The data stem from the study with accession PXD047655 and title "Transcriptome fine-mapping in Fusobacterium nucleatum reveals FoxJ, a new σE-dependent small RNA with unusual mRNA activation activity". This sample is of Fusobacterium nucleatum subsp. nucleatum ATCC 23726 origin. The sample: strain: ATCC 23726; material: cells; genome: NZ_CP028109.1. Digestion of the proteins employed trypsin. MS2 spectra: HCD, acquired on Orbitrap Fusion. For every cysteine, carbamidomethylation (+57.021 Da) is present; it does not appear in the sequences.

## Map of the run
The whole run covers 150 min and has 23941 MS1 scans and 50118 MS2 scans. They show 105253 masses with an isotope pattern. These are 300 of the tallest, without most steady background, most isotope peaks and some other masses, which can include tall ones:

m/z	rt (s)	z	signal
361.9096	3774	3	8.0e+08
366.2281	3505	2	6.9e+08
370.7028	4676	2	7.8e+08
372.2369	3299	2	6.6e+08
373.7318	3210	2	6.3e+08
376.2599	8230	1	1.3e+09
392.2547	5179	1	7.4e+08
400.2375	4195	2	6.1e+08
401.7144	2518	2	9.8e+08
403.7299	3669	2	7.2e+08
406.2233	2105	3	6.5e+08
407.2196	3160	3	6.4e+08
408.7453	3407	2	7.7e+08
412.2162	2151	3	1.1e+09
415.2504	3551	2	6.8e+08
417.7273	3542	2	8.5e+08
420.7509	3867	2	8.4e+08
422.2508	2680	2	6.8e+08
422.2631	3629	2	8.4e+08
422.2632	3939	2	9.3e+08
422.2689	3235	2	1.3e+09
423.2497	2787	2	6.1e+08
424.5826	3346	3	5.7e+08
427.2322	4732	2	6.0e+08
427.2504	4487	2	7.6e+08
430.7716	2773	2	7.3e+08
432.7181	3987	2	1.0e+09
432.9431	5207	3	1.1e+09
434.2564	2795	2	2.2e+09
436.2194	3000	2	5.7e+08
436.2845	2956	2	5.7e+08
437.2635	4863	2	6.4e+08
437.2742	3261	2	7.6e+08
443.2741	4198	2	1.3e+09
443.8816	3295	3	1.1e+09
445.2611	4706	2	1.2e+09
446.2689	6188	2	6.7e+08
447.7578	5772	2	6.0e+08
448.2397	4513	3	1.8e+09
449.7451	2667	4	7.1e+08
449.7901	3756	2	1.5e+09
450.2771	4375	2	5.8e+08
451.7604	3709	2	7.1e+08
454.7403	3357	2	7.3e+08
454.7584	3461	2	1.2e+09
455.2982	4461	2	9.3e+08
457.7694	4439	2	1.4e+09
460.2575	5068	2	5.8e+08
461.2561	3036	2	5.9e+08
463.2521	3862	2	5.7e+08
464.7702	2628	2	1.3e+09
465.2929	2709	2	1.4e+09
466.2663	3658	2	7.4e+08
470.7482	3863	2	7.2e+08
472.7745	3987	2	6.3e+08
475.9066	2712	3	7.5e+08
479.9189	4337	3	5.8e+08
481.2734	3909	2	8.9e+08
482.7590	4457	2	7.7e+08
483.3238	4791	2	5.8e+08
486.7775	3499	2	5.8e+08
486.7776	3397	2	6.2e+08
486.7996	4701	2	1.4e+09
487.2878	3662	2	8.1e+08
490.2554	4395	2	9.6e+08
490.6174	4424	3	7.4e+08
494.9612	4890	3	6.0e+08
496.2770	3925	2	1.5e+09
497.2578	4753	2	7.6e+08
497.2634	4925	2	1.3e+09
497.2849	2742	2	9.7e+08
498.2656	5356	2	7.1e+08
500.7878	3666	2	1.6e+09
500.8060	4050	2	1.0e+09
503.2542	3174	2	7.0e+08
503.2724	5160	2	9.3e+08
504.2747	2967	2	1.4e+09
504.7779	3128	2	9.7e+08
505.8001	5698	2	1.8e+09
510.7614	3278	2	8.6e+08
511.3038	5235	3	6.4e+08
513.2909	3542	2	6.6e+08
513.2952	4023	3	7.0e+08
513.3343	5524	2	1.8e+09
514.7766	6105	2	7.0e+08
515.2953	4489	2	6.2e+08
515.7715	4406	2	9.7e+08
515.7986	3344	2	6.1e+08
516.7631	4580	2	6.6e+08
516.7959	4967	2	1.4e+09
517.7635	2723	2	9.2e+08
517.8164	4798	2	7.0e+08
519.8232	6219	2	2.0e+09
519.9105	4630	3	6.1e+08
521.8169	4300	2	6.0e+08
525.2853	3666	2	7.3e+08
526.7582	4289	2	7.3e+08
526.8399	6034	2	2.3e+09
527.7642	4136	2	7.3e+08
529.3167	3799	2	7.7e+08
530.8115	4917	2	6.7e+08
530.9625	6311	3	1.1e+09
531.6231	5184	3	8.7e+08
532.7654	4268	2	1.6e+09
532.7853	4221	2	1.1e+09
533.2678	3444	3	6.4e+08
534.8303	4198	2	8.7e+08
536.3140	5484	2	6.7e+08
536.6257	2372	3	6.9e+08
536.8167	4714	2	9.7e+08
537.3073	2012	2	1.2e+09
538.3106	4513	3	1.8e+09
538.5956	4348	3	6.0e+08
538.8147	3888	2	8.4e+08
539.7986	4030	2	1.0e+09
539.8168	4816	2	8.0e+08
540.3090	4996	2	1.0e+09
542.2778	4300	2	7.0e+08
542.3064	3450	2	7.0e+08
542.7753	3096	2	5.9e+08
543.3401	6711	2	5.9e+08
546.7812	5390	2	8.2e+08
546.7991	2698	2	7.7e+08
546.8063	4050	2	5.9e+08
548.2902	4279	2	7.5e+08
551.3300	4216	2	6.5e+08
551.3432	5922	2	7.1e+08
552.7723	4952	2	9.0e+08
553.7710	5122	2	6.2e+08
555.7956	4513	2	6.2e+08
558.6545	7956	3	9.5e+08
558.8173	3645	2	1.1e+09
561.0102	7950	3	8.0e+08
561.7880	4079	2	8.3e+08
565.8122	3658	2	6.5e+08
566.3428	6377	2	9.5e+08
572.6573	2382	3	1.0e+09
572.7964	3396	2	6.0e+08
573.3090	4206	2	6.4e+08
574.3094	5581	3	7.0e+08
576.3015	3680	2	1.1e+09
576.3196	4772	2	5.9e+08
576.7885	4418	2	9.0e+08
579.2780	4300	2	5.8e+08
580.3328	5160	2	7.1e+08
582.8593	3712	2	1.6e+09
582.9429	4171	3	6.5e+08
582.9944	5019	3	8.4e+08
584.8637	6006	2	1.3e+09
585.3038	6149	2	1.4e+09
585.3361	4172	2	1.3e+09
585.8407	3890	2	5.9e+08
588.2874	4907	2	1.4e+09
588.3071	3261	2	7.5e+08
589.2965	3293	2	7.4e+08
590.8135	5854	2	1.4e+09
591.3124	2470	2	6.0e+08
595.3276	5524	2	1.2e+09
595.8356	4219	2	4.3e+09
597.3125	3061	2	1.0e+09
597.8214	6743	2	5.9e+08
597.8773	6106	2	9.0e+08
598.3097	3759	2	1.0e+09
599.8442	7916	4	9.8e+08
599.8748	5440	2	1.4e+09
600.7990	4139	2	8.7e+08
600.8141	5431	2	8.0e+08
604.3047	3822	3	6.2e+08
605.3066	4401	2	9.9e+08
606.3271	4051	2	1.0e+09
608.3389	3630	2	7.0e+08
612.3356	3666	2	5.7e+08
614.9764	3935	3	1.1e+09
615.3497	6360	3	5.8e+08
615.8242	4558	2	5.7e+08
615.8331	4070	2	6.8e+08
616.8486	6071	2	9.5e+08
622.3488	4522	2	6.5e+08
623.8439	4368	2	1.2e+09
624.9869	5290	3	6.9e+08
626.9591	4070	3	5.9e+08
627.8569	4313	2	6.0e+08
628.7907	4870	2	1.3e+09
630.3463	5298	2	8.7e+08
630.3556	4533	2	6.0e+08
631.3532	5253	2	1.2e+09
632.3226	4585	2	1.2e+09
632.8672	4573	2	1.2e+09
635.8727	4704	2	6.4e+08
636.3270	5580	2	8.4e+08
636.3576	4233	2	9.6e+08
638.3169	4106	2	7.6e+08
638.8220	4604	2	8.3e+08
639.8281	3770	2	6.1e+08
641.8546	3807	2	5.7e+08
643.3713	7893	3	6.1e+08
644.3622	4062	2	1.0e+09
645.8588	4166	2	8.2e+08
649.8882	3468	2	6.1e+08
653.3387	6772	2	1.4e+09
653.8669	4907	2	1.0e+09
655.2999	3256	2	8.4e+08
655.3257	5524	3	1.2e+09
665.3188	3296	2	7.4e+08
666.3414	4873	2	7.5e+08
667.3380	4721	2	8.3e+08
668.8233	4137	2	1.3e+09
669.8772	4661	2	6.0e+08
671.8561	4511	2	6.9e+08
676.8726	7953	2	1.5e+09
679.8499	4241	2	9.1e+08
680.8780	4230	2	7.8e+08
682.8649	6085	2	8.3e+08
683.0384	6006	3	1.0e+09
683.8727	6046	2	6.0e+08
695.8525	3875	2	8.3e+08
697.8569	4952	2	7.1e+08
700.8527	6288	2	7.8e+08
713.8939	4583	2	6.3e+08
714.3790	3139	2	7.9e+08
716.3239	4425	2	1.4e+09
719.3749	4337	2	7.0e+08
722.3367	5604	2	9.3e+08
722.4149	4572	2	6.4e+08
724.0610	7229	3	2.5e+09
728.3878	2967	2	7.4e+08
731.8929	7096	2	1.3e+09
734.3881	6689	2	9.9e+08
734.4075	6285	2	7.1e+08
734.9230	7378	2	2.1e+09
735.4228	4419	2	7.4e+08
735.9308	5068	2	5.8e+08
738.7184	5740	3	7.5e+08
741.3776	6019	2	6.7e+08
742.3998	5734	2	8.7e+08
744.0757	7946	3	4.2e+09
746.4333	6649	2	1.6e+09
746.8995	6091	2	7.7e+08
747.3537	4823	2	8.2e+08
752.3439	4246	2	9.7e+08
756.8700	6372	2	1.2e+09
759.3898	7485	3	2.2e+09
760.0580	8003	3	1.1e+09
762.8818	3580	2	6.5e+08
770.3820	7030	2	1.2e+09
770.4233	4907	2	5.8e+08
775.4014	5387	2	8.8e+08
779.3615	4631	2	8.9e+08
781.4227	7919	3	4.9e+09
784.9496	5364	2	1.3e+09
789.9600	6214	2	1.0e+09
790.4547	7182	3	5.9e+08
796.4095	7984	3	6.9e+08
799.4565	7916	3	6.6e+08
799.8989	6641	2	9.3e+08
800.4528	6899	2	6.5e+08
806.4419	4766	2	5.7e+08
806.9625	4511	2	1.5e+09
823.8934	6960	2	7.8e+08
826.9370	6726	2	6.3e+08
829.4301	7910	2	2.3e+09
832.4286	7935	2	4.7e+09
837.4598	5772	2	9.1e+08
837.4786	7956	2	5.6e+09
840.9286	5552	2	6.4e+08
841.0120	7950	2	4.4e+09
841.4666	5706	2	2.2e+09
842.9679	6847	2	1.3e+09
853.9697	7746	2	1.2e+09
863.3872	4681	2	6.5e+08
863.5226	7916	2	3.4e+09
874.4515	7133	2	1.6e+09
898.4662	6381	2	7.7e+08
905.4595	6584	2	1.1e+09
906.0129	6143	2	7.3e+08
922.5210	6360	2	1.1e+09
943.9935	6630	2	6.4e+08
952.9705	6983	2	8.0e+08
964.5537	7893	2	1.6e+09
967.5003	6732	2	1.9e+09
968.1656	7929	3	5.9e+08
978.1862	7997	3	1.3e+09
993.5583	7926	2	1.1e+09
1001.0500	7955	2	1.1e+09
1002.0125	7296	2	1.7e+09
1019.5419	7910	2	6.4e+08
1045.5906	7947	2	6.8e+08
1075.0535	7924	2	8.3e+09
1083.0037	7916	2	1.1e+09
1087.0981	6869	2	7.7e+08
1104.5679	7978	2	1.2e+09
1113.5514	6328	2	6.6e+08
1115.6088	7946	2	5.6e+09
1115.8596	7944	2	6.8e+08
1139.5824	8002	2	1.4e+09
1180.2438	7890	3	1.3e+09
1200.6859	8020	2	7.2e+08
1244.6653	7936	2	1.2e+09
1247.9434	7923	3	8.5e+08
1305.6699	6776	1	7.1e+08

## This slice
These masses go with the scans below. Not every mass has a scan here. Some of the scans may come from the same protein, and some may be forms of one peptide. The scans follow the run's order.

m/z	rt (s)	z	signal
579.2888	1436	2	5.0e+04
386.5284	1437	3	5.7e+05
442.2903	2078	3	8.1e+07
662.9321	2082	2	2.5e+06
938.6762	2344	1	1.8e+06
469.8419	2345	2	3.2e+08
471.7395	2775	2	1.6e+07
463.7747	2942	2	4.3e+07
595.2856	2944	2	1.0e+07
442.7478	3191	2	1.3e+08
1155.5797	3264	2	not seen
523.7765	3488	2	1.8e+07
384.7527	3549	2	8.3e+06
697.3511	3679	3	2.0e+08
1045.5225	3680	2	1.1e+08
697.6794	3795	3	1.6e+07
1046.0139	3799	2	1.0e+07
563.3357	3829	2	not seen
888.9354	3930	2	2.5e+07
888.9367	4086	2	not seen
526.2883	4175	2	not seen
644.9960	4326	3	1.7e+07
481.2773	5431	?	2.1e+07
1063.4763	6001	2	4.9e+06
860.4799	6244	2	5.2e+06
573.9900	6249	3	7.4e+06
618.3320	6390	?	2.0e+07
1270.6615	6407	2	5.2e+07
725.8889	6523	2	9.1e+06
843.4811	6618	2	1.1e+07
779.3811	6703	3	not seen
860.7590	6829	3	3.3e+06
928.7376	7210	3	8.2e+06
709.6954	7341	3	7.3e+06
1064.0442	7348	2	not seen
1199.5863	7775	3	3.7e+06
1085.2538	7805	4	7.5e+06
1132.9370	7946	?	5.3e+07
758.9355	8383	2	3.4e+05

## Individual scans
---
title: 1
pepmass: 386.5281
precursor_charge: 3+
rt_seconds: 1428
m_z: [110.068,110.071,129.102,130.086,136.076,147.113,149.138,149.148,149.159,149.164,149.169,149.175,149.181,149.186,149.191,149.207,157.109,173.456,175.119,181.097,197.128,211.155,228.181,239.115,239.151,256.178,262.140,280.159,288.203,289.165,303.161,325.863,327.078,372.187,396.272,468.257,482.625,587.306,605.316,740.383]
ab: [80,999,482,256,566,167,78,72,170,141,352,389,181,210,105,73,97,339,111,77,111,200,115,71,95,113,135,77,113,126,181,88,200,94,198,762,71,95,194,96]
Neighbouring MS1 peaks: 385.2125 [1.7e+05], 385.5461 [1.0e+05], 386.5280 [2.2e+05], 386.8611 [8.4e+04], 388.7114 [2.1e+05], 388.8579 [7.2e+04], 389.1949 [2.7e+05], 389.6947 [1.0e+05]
What each peak is: 147.113: y1; 262.140: y2; 256.178: b2; 468.257: b4; 605.316: b5; 303.161: b5++; 129.102: y1-H2O; 130.086: y1-NH3; 372.187: y3-H2O; 239.151: b2-NH3; 587.306: b5-H2O; 228.181: a2; 197.128: internal VP; 110.071: immonium H; 136.076: immonium Y
Putative peptide: RVPDHYQDK
Conf.: 99%

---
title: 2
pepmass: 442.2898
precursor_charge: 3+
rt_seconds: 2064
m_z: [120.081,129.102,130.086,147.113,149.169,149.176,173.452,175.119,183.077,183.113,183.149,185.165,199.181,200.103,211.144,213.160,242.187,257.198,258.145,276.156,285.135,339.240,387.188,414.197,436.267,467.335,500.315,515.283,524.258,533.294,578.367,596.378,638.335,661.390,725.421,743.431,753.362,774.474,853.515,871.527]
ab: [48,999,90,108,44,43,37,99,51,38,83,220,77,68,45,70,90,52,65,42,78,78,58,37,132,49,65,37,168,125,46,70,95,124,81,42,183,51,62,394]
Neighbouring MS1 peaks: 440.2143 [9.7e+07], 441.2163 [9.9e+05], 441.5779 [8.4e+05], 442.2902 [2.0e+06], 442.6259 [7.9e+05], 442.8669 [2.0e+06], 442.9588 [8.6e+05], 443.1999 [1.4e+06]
What each peak is: 147.113: y1; 276.156: y2; 533.294: y4; 661.390: y5; 774.474: y6; 871.527: y7; 436.267: y7++; 500.315: y8++; 213.160: b2; 129.102: y1-H2O; 130.086: y1-NH3; 258.145: y2-H2O; 387.188: y3-H2O; 515.283: y4-H2O; 853.515: y7-H2O; 185.165: a2; 339.240: internal LKP; 467.335: internal KPIK; 596.378: internal PIKKE; 725.421: internal PIKKEE
Putative peptide: VLLKPIKKEEK
Conf.: 99%

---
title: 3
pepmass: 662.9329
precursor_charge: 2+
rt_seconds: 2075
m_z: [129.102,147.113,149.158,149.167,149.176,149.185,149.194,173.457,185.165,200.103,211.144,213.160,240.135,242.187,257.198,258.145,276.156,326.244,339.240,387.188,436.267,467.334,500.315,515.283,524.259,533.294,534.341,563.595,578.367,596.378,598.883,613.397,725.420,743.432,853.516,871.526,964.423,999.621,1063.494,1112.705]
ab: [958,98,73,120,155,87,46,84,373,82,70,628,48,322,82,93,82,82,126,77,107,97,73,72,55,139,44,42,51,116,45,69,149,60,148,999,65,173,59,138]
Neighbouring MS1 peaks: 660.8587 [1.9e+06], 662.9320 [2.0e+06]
Same neutral mass as scan 2, in a different charge state and at about the same time. Recurring here: scan 2's b2, y1, y2, y4, y7, y7++ and y8++.
What each peak is: 147.113: y1; 276.156: y2; 533.294: y4; 871.526: y7; 436.267: y7++; 999.621: y8; 500.315: y8++; 1112.705: y9; 613.397: y10++; 213.160: b2; 326.244: b3; 129.102: y1-H2O; 258.145: y2-H2O; 387.188: y3-H2O; 515.283: y4-H2O; 853.516: y7-H2O; 185.165: a2; 211.144: internal PI; 242.187: internal LK; 257.198: internal KK; 339.240: internal LKP; 467.334: internal KPIK; 596.378: internal PIKKE; 725.420: internal PIKKEE
Putative peptide: VLLKPIKKEEK
Conf.: 99%

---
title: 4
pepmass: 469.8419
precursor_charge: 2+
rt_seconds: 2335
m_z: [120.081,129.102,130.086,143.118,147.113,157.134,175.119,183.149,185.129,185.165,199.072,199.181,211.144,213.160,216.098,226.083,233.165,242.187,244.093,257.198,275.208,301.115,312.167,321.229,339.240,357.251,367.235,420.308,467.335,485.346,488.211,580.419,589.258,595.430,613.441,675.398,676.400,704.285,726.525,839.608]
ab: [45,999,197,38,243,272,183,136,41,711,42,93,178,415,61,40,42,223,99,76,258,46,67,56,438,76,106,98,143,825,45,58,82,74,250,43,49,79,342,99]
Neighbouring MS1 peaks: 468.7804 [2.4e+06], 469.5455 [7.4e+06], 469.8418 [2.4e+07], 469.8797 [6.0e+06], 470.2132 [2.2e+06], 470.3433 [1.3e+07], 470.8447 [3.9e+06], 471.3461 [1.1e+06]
Relative to scan 2, this peptide measures about 386.18 Da lighter. Recurring here: scan 2's b2 and y1. Moved by the same mass: scan 2's y5 to 275.208 (y2 here), y7 to 485.346 (y4 here).
What each peak is: 147.113: y1; 275.208: y2; 485.346: y4; 613.441: y5; 726.525: y6; 839.608: y7; 420.308: y7++; 213.160: b2; 129.102: y1-H2O; 130.086: y1-NH3; 257.198: y2-H2O; 467.335: y4-H2O; 185.165: a2; 183.149: internal PI-CO; 211.144: internal PI; 242.187: internal LK; 339.240: internal LKP
Putative peptide: VLLKPIKK
Conf.: 99%

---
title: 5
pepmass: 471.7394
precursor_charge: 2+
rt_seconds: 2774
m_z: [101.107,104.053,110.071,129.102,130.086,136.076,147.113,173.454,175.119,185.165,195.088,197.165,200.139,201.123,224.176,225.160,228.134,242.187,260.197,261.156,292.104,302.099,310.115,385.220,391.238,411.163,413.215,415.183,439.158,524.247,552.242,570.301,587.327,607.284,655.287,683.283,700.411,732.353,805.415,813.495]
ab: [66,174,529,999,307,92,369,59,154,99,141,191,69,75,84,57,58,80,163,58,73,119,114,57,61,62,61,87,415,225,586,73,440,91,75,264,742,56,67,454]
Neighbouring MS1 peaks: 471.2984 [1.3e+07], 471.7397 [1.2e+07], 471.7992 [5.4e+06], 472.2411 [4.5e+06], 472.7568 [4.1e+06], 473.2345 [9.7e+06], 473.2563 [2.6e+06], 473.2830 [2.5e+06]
What each peak is: 147.113: y1; 260.197: y2; 391.238: y3; 805.415: y7; 195.088: b2; 310.115: b3; 439.158: b4; 552.242: b5; 683.283: b6; 129.102: y1-H2O; 130.086: y1-NH3; 242.187: y2-H2O; 292.104: b3-H2O; 411.163: a4; 524.247: a5; 655.287: a6; 302.099: internal GDE; 415.183: internal GDEI; 101.107: immonium K; 104.053: immonium M; 110.071: immonium H
Putative peptide: HGDEIMLK
Conf.: 99%

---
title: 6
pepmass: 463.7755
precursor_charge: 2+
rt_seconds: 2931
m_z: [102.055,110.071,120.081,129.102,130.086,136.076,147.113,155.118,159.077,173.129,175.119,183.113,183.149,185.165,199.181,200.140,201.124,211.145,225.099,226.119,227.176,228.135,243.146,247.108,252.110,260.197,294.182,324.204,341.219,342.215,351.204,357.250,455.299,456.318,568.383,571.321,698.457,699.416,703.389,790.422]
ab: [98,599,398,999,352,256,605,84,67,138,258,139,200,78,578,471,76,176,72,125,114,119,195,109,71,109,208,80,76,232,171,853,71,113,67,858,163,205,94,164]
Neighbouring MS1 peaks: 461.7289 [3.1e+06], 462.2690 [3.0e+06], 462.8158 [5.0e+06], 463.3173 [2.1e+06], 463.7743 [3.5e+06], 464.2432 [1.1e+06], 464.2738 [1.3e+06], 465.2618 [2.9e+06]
What each peak is: 175.119: y1; 571.321: y5; 699.416: y6; 228.135: b2; 200.140: a2; 102.055: immonium E
Putative peptide: NIKPIGER
Conf.: 90%
Likely co-fragmented peptide: LINKVPLK, charge 2, m/z 462.82; its peaks: 147.113: y1; 227.176: b2; 260.197: y2; 341.219: b3; 357.250: y3; 456.318: y4; 568.383: b5; 698.457: y6

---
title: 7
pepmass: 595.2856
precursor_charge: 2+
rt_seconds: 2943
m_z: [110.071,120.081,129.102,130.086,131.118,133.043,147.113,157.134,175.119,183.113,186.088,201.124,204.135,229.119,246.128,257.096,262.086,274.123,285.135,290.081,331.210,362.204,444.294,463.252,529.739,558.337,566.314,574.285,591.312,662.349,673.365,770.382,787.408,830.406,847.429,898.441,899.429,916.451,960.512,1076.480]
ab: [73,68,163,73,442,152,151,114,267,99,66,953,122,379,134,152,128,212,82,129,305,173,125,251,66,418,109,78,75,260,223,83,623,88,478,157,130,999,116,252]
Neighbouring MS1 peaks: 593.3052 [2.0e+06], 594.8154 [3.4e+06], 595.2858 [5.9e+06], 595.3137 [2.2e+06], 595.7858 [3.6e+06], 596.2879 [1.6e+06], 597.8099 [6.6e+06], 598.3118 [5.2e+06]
What each peak is: 175.119: y1; 331.210: y3; 444.294: y4; 558.337: y5; 673.365: y6; 787.408: y7; 916.451: y8; 1076.480: y9; 274.123: b2; 770.382: y7-NH3; 898.441: y8-H2O; 899.429: y8-NH3; 529.739: y9-H2O++; 246.128: a2; 262.086: internal CE-CO; 290.081: internal CE; 133.043: immonium C(cam)
Putative peptide: LCENDNLGVR
Conf.: 99%
Likely co-fragmented peptide: DIIGQAQTGTGK, charge 2, m/z 594.82; its peaks: 147.113: y1; 204.135: y2; 229.119: b2; 362.204: y4; 463.252: y5; 591.312: y6; 662.349: y7; 847.429: y9; 960.512: y10

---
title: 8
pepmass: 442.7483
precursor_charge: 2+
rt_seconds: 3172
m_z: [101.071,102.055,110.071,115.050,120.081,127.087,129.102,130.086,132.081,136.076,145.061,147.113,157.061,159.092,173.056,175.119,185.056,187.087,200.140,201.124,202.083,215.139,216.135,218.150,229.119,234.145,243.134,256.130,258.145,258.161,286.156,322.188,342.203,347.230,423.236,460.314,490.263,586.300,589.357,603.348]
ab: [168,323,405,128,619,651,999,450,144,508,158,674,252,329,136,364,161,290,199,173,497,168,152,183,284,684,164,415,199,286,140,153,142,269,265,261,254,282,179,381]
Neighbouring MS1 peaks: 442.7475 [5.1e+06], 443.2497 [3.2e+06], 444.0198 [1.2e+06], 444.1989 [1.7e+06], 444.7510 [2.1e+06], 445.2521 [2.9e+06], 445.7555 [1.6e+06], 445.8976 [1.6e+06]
What each peak is: no assignments
Putative peptide: no peptide assigned

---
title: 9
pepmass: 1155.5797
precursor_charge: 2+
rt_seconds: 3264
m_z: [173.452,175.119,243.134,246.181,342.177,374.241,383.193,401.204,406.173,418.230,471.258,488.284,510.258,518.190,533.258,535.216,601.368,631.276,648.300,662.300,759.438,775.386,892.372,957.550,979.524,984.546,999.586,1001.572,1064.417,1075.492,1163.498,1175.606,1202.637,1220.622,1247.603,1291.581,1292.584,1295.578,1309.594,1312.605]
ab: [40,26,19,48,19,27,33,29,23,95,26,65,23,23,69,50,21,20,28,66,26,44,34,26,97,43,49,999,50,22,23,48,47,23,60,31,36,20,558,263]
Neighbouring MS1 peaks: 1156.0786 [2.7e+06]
What each peak is: 246.181: y2; 418.230: y4; 533.258: y5; 662.300: y6; 775.386: y7; 1075.492: y10; 1309.594: y12; 759.438: b7; 1001.572: b9; 401.204: y4-NH3; 1291.581: y12-H2O; 383.193: b4-NH3; 984.546: b9-NH3; 243.134: internal EI; 406.173: internal FSGN; 1292.584: y12-H2O iso1
Putative peptide: VGDKVIFNKFSGNEIEDGDVK
Conf.: 90%

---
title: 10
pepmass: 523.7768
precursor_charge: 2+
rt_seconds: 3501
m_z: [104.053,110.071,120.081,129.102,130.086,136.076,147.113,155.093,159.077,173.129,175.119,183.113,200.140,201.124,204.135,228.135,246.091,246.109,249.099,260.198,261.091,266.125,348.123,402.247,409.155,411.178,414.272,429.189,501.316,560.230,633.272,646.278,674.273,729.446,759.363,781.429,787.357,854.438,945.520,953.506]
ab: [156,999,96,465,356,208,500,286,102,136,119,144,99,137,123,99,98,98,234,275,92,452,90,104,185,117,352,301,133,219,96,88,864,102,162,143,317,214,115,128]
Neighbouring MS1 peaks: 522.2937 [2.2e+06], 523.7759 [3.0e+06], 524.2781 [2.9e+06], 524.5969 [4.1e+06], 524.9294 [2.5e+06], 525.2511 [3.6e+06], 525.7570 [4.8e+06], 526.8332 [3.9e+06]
What each peak is: 147.113: y1; 260.198: y2; 781.429: y6; 266.125: b2; 429.189: b3; 560.230: b4; 674.273: b5; 787.357: b6; 129.102: y1-H2O; 130.086: y1-NH3; 249.099: b2-NH3; 411.178: b3-H2O; 646.278: a5; 759.363: a6; 200.140: internal NI-CO; 228.135: internal NI; 246.091: internal MN; 409.155: internal YMN; 104.053: immonium M; 110.071: immonium H; 136.076: immonium Y
Putative peptide: HQYMNILK
Conf.: 99%

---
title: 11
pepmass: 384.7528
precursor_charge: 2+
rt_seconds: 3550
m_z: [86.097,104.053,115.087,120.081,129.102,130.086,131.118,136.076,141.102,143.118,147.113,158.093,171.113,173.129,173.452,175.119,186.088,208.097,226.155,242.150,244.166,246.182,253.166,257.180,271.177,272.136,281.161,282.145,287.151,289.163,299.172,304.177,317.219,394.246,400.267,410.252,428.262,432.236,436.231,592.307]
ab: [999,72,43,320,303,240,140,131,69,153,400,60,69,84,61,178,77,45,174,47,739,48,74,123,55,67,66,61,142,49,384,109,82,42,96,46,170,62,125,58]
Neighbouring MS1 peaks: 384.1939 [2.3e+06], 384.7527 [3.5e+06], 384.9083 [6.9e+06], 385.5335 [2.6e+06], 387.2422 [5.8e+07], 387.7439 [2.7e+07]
What each peak is: 147.113: y1; 244.166: y2; 242.150: b2; 299.172: b3; 129.102: y1-H2O; 130.086: y1-NH3; 226.155: y2-H2O; 281.161: b3-H2O; 282.145: b3-NH3; 394.246: b4-H2O; 271.177: a3; 143.118: internal GL-CO; 158.093: internal QG-CO; 171.113: internal GL; 186.088: internal QG; 86.097: immonium L/I
Putative peptide: IQGLIPK
Conf.: 80%
Other contenders: QIGLIPK, 5%
The peaks leave doubt about the order of one residue pair.

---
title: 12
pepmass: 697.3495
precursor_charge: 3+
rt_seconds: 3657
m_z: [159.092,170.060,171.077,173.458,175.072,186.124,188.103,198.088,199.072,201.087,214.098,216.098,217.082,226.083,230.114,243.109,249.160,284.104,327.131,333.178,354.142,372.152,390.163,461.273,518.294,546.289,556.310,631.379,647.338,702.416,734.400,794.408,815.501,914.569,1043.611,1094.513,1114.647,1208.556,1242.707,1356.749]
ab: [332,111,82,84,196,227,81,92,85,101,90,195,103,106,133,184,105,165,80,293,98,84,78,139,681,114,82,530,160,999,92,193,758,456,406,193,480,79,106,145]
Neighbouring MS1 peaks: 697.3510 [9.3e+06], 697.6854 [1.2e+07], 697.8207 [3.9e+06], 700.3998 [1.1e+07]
What each peak is: 333.178: y3; 461.273: y4; 518.294: y5; 631.379: y6; 702.416: y7; 815.501: y8; 914.569: y9; 1043.611: y10; 1114.647: y11; 1242.707: y12; 1356.749: y13; 175.072: b2; 390.163: b4; 734.400: y14-NH3++; 372.152: b4-H2O; 186.124: internal GK; 188.103: internal NT-CO; 198.088: internal NT-H2O; 199.072: internal TD-H2O; 201.087: internal AE; 216.098: internal NT; 217.082: internal TD; 230.114: internal TQ; 243.109: internal QN
Putative peptide: SSNTDTQNQAEVIALGKGEK
Conf.: 99%
Likely co-fragmented peptide: WNGNEFTAEQAK, charge 2, m/z 697.82; its peaks: 546.289: y5; 647.338: y6; 794.408: y7; 1094.513: y10; 1208.556: y11

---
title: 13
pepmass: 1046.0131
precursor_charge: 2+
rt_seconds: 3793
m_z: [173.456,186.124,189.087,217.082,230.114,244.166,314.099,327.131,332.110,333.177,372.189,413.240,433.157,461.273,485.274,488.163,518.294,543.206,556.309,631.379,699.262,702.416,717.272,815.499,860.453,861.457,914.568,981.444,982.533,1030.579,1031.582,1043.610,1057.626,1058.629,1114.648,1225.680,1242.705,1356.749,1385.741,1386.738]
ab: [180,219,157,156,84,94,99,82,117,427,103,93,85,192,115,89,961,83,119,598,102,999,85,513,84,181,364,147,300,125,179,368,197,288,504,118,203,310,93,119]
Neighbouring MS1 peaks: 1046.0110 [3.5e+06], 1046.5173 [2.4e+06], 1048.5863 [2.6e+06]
Compared with scan 12, the neutral mass is about 0.98 Da heavier. The peaks in common include scan 12's y6, y7, y8, y9, y10, y11, y12 and y13.
What each peak is: 333.177: y3; 461.273: y4; 518.294: y5; 631.379: y6; 702.416: y7; 815.499: y8; 914.568: y9; 1043.610: y10; 1114.648: y11; 1242.705: y12; 1356.749: y13; 1225.680: y12-NH3; 488.163: b5-H2O; 717.272: b7-H2O; 186.124: internal GK; 189.087: internal N[Deamidated]T-CO; 217.082: internal N[Deamidated]T; 230.114: internal TQ; 314.099: internal N[Deamidated]TD-H2O; 332.110: internal N[Deamidated]TD; 372.189: internal GKGE; 413.240: internal AEVI; 433.157: internal N[Deamidated]TDT
Putative peptide: SSN[Deamidated]TDTQNQAEVIALGKGEK
Conf.: 85%

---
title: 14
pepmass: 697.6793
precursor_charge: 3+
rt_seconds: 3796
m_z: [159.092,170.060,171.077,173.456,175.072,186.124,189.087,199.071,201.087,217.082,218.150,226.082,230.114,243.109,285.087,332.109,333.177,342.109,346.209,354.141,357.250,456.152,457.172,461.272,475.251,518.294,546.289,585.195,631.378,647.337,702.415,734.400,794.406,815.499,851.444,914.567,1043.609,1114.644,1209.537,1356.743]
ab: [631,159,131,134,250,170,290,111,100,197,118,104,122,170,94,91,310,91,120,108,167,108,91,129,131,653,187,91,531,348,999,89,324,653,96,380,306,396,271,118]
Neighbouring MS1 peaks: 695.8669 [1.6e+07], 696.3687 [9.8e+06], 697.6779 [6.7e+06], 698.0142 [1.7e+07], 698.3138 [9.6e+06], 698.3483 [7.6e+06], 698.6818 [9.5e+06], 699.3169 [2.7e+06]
What each peak is: 333.177: y3; 461.272: y4; 518.294: y5; 631.378: y6; 702.415: y7; 815.499: y8; 914.567: y9; 1043.609: y10; 1114.644: y11; 1356.743: y13; 175.072: b2; 734.400: y14-NH3++; 186.124: internal GK; 189.087: internal N[Deamidated]T-CO; 199.071: internal N[Deamidated]T-H2O; 201.087: internal AE; 217.082: internal N[Deamidated]T; 230.114: internal TQ; 243.109: internal QN; 332.109: internal N[Deamidated]TD
Putative peptide: SSN[Deamidated]TDTQNQAEVIALGKGEK
Conf.: 45%
Other contenders: SSNTDTQN[Deamidated]QAEVIALGKGEK, 25%; SSNTDTQ[Deamidated]NQAEVIALGKGEK, 15%
The fragments leave the site open.

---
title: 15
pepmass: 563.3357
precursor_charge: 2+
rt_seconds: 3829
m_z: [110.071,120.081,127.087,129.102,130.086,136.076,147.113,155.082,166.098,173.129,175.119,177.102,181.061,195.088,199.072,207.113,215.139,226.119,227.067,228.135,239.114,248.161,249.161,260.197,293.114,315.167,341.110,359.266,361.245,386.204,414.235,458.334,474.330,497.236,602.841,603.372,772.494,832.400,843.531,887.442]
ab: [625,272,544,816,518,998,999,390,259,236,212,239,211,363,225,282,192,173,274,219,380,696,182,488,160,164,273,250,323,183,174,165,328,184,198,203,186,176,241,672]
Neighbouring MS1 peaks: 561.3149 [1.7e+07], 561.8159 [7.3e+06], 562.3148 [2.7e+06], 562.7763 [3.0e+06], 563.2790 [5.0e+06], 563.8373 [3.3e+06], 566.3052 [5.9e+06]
What each peak is: 147.113: y1; 260.197: y2; 359.266: y3; 458.334: y4; 772.494: y7; 843.531: y8; 155.082: b2; 129.102: y1-H2O; 130.086: y1-NH3; 127.087: a2; 315.167: internal SNI; 386.204: internal ASNI; 414.235: internal SNIV
Putative peptide: GPQASNIVVIK
Conf.: 99%

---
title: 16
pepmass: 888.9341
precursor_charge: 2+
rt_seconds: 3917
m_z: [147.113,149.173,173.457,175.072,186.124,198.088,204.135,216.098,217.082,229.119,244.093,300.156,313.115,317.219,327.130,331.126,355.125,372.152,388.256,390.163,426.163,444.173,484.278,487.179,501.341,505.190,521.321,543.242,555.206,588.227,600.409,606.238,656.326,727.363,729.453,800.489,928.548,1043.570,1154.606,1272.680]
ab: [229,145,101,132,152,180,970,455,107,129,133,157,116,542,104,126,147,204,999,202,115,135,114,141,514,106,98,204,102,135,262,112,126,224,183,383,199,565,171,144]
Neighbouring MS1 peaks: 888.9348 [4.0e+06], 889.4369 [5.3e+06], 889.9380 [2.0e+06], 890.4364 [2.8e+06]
Compared with scan 13, this peptide measures about 314.16 Da lighter. Shifted by that mass: scan 13's y4 to 147.113 (y1 here), y5 to 204.135 (y2 here), y6 to 317.219 (y3 here), y7 to 388.256 (y4 here), y8 to 501.341 (y5 here).
What each peak is: 147.113: y1; 204.135: y2; 317.219: y3; 388.256: y4; 501.341: y5; 600.409: y6; 729.453: y7; 800.489: y8; 928.548: y9; 1043.570: y10; 1272.680: y12; 175.072: b2; 390.163: b4; 505.190: b5; 606.238: b6; 186.124: y2-H2O; 1154.606: y11-NH3; 372.152: b4-H2O; 487.179: b5-H2O; 588.227: b6-H2O; 198.088: internal NT-H2O; 216.098: internal NT; 217.082: internal TD; 229.119: internal EV; 244.093: internal QN[Deamidated]; 300.156: internal AEV; 313.115: internal NTD-H2O; 331.126: internal NTD; 444.173: internal N[Deamidated]QAE
Putative peptide: SSNTDTQN[Deamidated]QAEVIALGK
Conf.: 99%

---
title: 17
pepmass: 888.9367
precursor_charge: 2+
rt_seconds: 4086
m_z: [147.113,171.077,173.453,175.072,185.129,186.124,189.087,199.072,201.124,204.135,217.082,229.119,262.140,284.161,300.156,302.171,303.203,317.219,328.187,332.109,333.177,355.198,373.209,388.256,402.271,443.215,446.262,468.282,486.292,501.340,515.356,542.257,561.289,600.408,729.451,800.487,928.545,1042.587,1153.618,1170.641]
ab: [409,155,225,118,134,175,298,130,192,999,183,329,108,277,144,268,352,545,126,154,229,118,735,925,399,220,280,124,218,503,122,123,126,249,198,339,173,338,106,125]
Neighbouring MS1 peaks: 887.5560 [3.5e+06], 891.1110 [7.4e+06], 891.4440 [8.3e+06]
The same precursor as scan 16, but 3 min later. A modification may sit on another residue here, which would move the fragments between the two sites. The peaks in common include scan 16's y2, y3, y4, y5, y6, y7, y8 and y9.
What each peak is: 147.113: y1; 204.135: y2; 317.219: y3; 388.256: y4; 501.340: y5; 600.408: y6; 729.451: y7; 800.487: y8; 928.545: y9; 1042.587: y10; 1170.641: y11; 175.072: b2; 186.124: y2-H2O; 1153.618: y11-NH3; 185.129: internal IA; 189.087: internal N[Deamidated]T-CO; 199.072: internal N[Deamidated]T-H2O; 201.124: internal EV-CO; 217.082: internal N[Deamidated]T; 229.119: internal EV; 300.156: internal AEV; 332.109: internal N[Deamidated]TD
Putative peptide: SSN[Deamidated]TDTQNQAEVIALGK
Conf.: 95%

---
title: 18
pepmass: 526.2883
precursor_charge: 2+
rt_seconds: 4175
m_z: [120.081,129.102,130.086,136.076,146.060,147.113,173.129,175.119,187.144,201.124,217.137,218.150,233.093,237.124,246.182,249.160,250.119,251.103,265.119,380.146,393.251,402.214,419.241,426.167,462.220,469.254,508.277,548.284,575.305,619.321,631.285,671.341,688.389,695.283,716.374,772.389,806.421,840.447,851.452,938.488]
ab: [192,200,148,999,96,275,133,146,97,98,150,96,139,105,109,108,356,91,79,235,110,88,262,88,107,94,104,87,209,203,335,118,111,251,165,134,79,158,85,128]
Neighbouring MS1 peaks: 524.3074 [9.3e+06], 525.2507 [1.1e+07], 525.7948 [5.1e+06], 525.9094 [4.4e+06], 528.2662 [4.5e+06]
What each peak is: 147.113: y1; 218.150: y2; 462.220: y4; 575.305: y5; 688.389: y6; 851.452: y7; 938.488: y8; 201.124: b2; 129.102: y1-H2O; 130.086: y1-NH3; 173.129: a2; 136.076: immonium Y
Putative peptide: ISYILDEAK
Conf.: 99%

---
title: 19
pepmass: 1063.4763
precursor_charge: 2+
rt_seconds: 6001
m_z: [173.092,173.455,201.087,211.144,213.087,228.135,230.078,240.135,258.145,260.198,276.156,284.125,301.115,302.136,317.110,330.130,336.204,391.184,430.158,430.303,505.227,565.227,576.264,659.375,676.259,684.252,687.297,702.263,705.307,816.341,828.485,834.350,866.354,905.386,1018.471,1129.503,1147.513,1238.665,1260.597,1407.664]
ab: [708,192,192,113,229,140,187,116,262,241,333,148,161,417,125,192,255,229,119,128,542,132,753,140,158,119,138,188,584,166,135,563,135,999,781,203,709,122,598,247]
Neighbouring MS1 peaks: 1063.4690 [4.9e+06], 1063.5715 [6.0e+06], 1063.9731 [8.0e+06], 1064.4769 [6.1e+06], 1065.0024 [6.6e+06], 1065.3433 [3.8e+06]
What each peak is: 276.156: y2; 391.184: y3; 505.227: y4; 576.264: y5; 705.307: y6; 834.350: y7; 905.386: y8; 1018.471: y9; 1147.513: y10; 1260.597: y11; 1407.664: y12; 173.092: b2; 302.136: b3; 866.354: b8; 258.145: y2-H2O; 687.297: y6-H2O; 816.341: y7-H2O; 1129.503: y10-H2O; 284.125: b3-H2O; 702.263: b7-NH3; 201.087: internal AE; 230.078: internal DN; 301.115: internal AND; 317.110: internal SDN; 330.130: internal AEE; 430.158: internal EAND
Putative peptide: TAETSDNFLELAEEANDEK
Conf.: 99%

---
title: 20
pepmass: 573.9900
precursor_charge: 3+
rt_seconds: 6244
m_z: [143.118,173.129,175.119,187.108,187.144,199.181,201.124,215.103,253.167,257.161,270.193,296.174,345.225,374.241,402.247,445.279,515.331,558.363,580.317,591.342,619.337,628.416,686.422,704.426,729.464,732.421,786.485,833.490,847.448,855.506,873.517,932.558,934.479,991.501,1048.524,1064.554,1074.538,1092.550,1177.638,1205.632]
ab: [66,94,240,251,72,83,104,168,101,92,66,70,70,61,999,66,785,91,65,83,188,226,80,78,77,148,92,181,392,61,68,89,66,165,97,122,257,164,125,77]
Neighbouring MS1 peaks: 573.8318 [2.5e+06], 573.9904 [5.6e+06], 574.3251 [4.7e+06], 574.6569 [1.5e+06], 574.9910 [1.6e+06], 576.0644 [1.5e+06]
What each peak is: 175.119: y1; 345.225: y3; 402.247: y4; 515.331: y5; 628.416: y6; 729.464: y7; 786.485: y8; 873.517: y9; 270.193: b2; 619.337: b4; 732.421: b5; 847.448: b6; 934.479: b7; 991.501: b8; 1092.550: b9; 1205.632: b10; 257.161: y2-NH3; 855.506: y9-H2O; 253.167: b2-NH3; 1074.538: b9-H2O; 591.342: a4; 704.426: a5; 1064.554: a9; 1177.638: a10
Putative peptide: IRYWLDSGTLLGAVR
Conf.: 99%

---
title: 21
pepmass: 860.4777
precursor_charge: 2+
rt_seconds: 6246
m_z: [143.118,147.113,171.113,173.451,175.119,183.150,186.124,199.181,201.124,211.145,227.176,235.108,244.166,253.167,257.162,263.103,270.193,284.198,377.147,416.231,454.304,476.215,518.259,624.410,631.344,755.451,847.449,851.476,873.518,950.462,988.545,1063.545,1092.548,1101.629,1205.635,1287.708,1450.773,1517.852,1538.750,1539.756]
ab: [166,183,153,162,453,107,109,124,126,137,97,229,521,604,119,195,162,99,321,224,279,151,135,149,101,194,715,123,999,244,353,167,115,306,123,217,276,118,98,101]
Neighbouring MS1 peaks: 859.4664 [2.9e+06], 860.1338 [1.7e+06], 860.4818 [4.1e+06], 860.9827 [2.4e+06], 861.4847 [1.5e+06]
Same neutral mass as scan 20, in a different charge state and at about the same time. Recurring here: scan 20's b2, b6, b9, b10, y1 and y9.
What each peak is: 175.119: y1; 873.518: y9; 988.545: y10; 1101.629: y11; 1287.708: y12; 1450.773: y13; 270.193: b2; 847.449: b6; 1092.548: b9; 1205.635: b10; 257.162: y2-NH3; 253.167: b2-NH3; 416.231: b3-NH3; 851.476: prec-H2O++; 143.118: internal LG-CO; 171.113: internal LG; 199.181: internal LL-CO; 227.176: internal LL; 284.198: internal LLG
Putative peptide: IRYWLDSGTLLGAVR
Conf.: 99%

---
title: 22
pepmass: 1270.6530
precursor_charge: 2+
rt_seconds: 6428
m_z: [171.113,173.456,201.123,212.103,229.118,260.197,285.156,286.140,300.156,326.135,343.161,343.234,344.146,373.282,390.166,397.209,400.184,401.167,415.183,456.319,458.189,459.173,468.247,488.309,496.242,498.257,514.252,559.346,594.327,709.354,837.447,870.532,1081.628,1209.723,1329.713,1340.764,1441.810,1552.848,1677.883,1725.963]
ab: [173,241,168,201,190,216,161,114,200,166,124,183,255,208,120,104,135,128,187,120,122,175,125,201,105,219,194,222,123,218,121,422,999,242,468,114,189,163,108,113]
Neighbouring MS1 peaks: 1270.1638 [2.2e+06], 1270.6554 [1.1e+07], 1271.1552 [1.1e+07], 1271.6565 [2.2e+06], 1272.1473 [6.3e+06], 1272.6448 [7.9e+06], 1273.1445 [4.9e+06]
What each peak is: no assignments
Putative peptide: no reliable match

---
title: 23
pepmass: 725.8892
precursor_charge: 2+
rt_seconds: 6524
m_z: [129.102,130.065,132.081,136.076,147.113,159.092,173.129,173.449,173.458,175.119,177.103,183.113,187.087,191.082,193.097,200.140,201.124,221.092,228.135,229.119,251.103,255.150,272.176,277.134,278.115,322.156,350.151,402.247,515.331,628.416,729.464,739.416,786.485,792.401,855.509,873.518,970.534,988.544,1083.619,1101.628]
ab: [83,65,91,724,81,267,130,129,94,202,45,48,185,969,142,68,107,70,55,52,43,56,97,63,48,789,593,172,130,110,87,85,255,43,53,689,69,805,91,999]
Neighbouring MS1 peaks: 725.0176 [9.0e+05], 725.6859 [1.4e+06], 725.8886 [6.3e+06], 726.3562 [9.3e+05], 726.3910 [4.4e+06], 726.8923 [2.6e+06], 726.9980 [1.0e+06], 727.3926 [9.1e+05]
Compared with scan 21, this peptide measures about 269.18 Da lighter. The peaks in common include scan 21's y1, y9, y10 and y11.
What each peak is: 175.119: y1; 402.247: y4; 515.331: y5; 628.416: y6; 729.464: y7; 786.485: y8; 873.518: y9; 988.544: y10; 1101.628: y11; 350.151: b2; 855.509: y9-H2O; 970.534: y10-H2O; 1083.619: y11-H2O; 322.156: a2; 201.124: internal LD-CO; 228.135: internal GAV; 229.119: internal LD; 136.076: immonium Y; 159.092: immonium W
Putative peptide: YWLDSGTLLGAVR
Conf.: 99%

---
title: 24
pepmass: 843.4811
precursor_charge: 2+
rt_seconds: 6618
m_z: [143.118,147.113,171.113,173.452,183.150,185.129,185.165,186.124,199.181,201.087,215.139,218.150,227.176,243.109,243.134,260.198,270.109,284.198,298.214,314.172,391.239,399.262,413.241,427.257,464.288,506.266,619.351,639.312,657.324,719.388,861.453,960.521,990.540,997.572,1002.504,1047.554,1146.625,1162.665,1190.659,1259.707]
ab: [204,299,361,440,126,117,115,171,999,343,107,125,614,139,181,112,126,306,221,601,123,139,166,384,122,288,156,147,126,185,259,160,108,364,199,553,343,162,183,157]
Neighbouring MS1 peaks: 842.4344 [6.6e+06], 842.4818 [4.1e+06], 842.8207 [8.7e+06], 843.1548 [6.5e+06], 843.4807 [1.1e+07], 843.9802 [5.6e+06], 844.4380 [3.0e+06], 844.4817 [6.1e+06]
What each peak is: 147.113: y1; 260.198: y2; 391.239: y3; 506.266: y4; 619.351: y5; 861.453: y7; 960.521: y8; 1047.554: y9; 1146.625: y10; 1259.707: y11; 227.176: b2; 298.214: b3; 427.257: b4; 199.181: a2; 399.262: a4; 185.129: internal IA; 201.087: internal AE; 215.139: internal EL-CO; 243.109: internal NQ; 243.134: internal EL; 314.172: internal IAE; 413.241: internal AELV
Putative peptide: LIAELVSVNQIDMLK
Conf.: 99%

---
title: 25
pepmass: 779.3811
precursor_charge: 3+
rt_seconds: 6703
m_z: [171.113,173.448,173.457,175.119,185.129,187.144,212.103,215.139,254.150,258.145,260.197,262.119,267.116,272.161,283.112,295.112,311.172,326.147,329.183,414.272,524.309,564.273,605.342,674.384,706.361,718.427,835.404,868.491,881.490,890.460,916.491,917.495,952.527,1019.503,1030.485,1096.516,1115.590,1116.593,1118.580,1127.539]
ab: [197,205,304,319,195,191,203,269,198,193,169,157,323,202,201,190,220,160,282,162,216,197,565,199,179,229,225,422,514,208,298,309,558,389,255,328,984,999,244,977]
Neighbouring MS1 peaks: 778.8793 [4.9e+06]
What each peak is: 260.197: y2; 524.309: y4; 1030.485: y8; 1127.539: y9; 564.273: y9++; 706.361: b6; 835.404: b7; 1096.516: b9; 326.147: internal PNN
Putative peptide: MKFEGIEFNIPNNYDTYLK
Conf.: 90%
Likely co-fragmented peptide: LASGIYAYLPLGYR, charge 2, m/z 778.93; its peaks: 175.119: y1; 185.129: b2; 272.161: b3; 329.183: b4; 605.342: y5; 718.427: y6; 881.490: y7; 952.527: y8; 1115.590: y9

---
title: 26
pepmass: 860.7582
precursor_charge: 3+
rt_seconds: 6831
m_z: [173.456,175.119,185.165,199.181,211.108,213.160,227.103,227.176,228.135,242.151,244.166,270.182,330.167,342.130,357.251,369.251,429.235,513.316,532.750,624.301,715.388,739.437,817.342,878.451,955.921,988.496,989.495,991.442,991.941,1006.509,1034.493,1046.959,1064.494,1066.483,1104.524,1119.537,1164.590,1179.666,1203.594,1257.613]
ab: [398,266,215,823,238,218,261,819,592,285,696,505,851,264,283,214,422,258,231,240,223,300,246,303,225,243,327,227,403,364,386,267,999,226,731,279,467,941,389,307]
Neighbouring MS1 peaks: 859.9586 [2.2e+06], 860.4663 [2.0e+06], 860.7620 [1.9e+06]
What each peak is: 624.301: y5; 1064.494: y9; 532.750: y9++; 989.495: b8; 1104.524: b9; 1203.594: b10
Putative peptide: KLEFEINDDVLSLPEDVNFDTK
Conf.: 60%

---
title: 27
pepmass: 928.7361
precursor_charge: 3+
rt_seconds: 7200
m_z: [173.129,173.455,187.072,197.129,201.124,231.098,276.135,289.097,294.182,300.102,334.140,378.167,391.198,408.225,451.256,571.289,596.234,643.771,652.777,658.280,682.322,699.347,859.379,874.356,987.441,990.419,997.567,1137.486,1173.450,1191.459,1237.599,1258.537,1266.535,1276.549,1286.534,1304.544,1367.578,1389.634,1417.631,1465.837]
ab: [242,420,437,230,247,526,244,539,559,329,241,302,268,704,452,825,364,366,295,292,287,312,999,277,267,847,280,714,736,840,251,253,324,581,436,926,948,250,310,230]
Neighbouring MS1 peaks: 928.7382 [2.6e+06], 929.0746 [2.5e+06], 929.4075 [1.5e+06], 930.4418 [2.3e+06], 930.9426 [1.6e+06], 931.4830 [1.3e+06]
What each peak is: 294.182: y2; 408.225: y3; 571.289: y4; 699.347: y5; 859.379: y6; 990.419: y7; 1137.486: y8; 1266.535: y9; 1367.578: y10; 187.072: b2; 1191.459: b10; 596.234: b10++; 1304.544: b11; 652.777: b11++; 1417.631: b12; 391.198: y3-NH3; 682.322: y5-NH3; 300.102: b3-H2O; 1173.450: b10-H2O; 1286.534: b11-H2O; 643.771: b11-H2O++; 1276.549: a11; 1389.634: a12; 231.098: internal TE; 289.097: internal CQ; 378.167: internal TEF
Putative peptide: EGMSEEERENLITEFMCQYNFK
Conf.: 99%

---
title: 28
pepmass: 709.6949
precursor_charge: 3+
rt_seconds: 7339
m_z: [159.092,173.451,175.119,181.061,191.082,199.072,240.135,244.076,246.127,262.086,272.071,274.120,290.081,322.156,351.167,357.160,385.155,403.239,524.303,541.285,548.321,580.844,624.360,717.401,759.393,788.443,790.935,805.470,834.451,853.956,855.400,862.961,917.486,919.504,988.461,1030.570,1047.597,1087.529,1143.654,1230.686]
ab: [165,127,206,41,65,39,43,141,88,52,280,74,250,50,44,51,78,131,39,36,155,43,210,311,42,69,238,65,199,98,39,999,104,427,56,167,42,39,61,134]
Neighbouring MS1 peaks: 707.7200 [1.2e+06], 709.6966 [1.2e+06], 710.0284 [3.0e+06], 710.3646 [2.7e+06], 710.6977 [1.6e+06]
What each peak is: 175.119: y1; 548.321: y4; 805.470: y6; 403.239: y6++; 1047.597: y8; 524.303: y8++; 580.844: y9++; 624.360: y10++; 717.401: y11++; 790.935: y12++; 834.451: y13++; 862.961: y14++; 919.504: y15++; 290.081: b2; 788.443: y6-NH3; 917.486: y7-NH3; 1030.570: y8-NH3; 1143.654: y9-NH3; 1230.686: y10-NH3; 853.956: y14-H2O++; 272.071: b2-H2O; 385.155: b3-H2O; 262.086: a2; 274.120: internal WS; 159.092: immonium W
Putative peptide: ECIGSFWSILETRPYIR
Conf.: 99%

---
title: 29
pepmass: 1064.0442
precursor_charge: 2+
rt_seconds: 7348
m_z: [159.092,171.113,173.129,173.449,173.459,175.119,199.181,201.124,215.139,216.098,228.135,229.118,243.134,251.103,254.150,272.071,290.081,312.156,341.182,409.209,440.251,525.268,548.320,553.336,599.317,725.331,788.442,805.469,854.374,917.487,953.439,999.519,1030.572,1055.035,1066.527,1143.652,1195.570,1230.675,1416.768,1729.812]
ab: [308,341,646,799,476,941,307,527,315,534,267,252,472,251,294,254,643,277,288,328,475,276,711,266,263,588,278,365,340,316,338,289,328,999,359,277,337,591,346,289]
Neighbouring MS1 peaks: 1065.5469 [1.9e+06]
The same neutral mass as scan 28, at another charge and at about the same time. Recurring here: that scan's b2, y1, y4 and y6.
What each peak is: 175.119: y1; 548.320: y4; 805.469: y6; 999.519: y16++; 290.081: b2; 788.442: y6-NH3; 917.487: y7-NH3; 1030.572: y8-NH3; 1143.652: y9-NH3; 1230.675: y10-NH3; 1416.768: y11-NH3; 272.071: b2-H2O; 1055.035: prec-H2O++; 171.113: internal IG; 173.129: internal SI-CO; 201.124: internal SI; 215.139: internal LE-CO; 243.134: internal LE; 159.092: immonium W
Putative peptide: ECIGSFWSILETRPYIR
Conf.: 90%

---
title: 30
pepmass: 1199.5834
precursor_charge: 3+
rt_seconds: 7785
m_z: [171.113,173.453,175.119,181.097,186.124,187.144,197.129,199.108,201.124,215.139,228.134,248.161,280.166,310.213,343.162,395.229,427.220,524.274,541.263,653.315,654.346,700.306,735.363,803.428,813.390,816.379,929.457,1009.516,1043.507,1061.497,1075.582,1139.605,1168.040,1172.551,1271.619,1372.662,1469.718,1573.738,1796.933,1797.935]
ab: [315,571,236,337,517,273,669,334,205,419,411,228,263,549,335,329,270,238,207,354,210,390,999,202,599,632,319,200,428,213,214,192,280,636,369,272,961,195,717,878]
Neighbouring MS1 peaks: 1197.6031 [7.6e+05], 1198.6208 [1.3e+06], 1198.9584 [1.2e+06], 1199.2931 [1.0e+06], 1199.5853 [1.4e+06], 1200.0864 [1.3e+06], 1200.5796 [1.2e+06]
What each peak is: no assignments
Putative peptide: unidentified

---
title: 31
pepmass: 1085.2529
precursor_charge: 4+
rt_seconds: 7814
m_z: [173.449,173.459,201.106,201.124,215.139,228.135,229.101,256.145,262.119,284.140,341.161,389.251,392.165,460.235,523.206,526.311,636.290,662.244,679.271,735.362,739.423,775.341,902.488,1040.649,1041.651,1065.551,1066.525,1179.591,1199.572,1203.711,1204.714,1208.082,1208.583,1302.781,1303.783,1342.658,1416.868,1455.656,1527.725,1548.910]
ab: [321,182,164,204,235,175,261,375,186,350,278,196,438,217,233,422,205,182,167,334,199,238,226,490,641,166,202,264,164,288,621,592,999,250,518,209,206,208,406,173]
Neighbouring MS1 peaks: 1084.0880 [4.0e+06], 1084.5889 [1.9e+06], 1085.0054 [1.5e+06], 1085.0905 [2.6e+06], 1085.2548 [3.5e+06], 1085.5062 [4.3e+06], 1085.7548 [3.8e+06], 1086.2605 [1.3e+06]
What each peak is: no assignments
Putative peptide: unidentified

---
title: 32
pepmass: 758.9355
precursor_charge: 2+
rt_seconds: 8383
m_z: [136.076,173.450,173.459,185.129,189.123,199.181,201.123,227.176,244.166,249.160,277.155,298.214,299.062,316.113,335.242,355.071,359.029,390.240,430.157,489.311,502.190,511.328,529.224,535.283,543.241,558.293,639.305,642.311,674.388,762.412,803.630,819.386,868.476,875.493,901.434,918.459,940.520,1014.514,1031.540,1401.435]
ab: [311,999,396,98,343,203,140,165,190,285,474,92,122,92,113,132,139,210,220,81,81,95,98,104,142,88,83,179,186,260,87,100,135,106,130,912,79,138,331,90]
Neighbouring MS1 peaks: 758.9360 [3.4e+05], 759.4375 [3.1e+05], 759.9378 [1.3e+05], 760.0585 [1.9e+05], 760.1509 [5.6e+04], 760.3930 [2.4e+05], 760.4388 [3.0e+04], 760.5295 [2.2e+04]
What each peak is: 189.123: y2; 277.155: b2; 390.240: b3; 489.311: b4; 674.388: b6; 918.459: b8; 1031.540: b9; 901.434: b8-NH3; 1014.514: b9-NH3; 249.160: a2; 185.129: internal LA; 199.181: internal LI-CO; 227.176: internal LI; 298.214: internal ILA; 316.113: internal AED; 430.157: internal NAED; 136.076: immonium Y
Putative peptide: YLIVNAEDILAIIG
Conf.: 99%

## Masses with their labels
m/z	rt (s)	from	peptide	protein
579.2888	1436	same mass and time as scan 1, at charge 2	RVPDHYQDK	LICD family protein (D5RB40)
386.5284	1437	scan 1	RVPDHYQDK	LICD family protein (D5RB40)
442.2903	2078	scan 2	VLLKPIKKEEK	groES
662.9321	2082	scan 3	VLLKPIKKEEK	groES
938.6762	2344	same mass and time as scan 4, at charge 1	VLLKPIKK	groES
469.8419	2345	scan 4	VLLKPIKK	groES
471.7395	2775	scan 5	HGDEIMLK	Tetratricopeptide repeat protein (D5RAZ4)
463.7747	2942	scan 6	NIKPIGER	groES
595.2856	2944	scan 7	LCENDNLGVR	Tetratricopeptide repeat protein (D5RAZ4)
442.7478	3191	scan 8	unassigned	-
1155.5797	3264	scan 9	VGDKVIFNKFSGNEIEDGDVK	groES
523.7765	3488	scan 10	HQYMNILK	Tetratricopeptide repeat protein (D5RAZ4)
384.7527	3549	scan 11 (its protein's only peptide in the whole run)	IQGLIPK (uncertain)	DUF445 domain-containing protein (D5RD66), if the peptide is right (rests on one peptide)
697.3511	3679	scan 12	SSNTDTQNQAEVIALGKGEK	groES
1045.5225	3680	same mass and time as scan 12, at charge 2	SSNTDTQNQAEVIALGKGEK	groES
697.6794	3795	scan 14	SSN[Deamidated]TDTQNQAEVIALGKGEK (site uncertain)	groES
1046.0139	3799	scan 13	SSN[Deamidated]TDTQNQAEVIALGKGEK	groES
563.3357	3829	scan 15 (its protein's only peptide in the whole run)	GPQASNIVVIK	cspE (rests on one peptide)
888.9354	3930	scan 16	SSNTDTQN[Deamidated]QAEVIALGK	groES
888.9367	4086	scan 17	SSN[Deamidated]TDTQNQAEVIALGK	groES
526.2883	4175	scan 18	ISYILDEAK	LICD family protein (D5RB40)
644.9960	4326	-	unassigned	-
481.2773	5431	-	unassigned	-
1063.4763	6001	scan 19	TAETSDNFLELAEEANDEK	Tetratricopeptide repeat protein (D5RAZ4)
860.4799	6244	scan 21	IRYWLDSGTLLGAVR	LICD family protein (D5RB40)
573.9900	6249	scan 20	IRYWLDSGTLLGAVR	LICD family protein (D5RB40)
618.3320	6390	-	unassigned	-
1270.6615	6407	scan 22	unassigned	-
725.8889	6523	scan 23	YWLDSGTLLGAVR	LICD family protein (D5RB40)
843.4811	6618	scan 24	LIAELVSVNQIDMLK	Tetratricopeptide repeat protein (D5RAZ4)
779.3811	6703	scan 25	MKFEGIEFNIPNNYDTYLK	LICD family protein (D5RB40)
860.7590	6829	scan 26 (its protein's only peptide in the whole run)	KLEFEINDDVLSLPEDVNFDTK (uncertain)	Sigma-70 region 2 (D5RBH8), if the peptide is right (rests on one peptide)
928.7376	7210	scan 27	EGMSEEERENLITEFMCQYNFK	Tetratricopeptide repeat protein (D5RAZ4)
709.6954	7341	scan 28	ECIGSFWSILETRPYIR	Tetratricopeptide repeat protein (D5RAZ4)
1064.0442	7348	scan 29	ECIGSFWSILETRPYIR	Tetratricopeptide repeat protein (D5RAZ4)
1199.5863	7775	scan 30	unassigned	-
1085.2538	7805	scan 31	unassigned	-
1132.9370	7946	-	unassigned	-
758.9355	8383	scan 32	YLIVNAEDILAIIG	groES

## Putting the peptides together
- Scans 1, 18, 20, 21, 23 and 25: 5 peptides of LICD family protein (HMPREF0397_0425, D5RB40). These scans cover residues 34-48, 176-184, 217-235 and 250-258 of its 265 residues.
- Scans 2, 3, 4, 6, 9, 12, 13, 14, 16, 17 and 32: 7 peptides of Co-chaperonin GroES (groES, Q8R5X6). These scans cover residues 2-20, 31-50 and 56-90 of its 90 residues.
- Scans 5, 7, 10, 19, 24, 27, 28 and 29: 7 peptides of Tetratricopeptide repeat protein (HMPREF0397_0379, D5RAZ4). These scans cover residues 22-43, 53-71, 93-107, 115-122, 129-145, 148-155 and 173-182 of its 303 residues.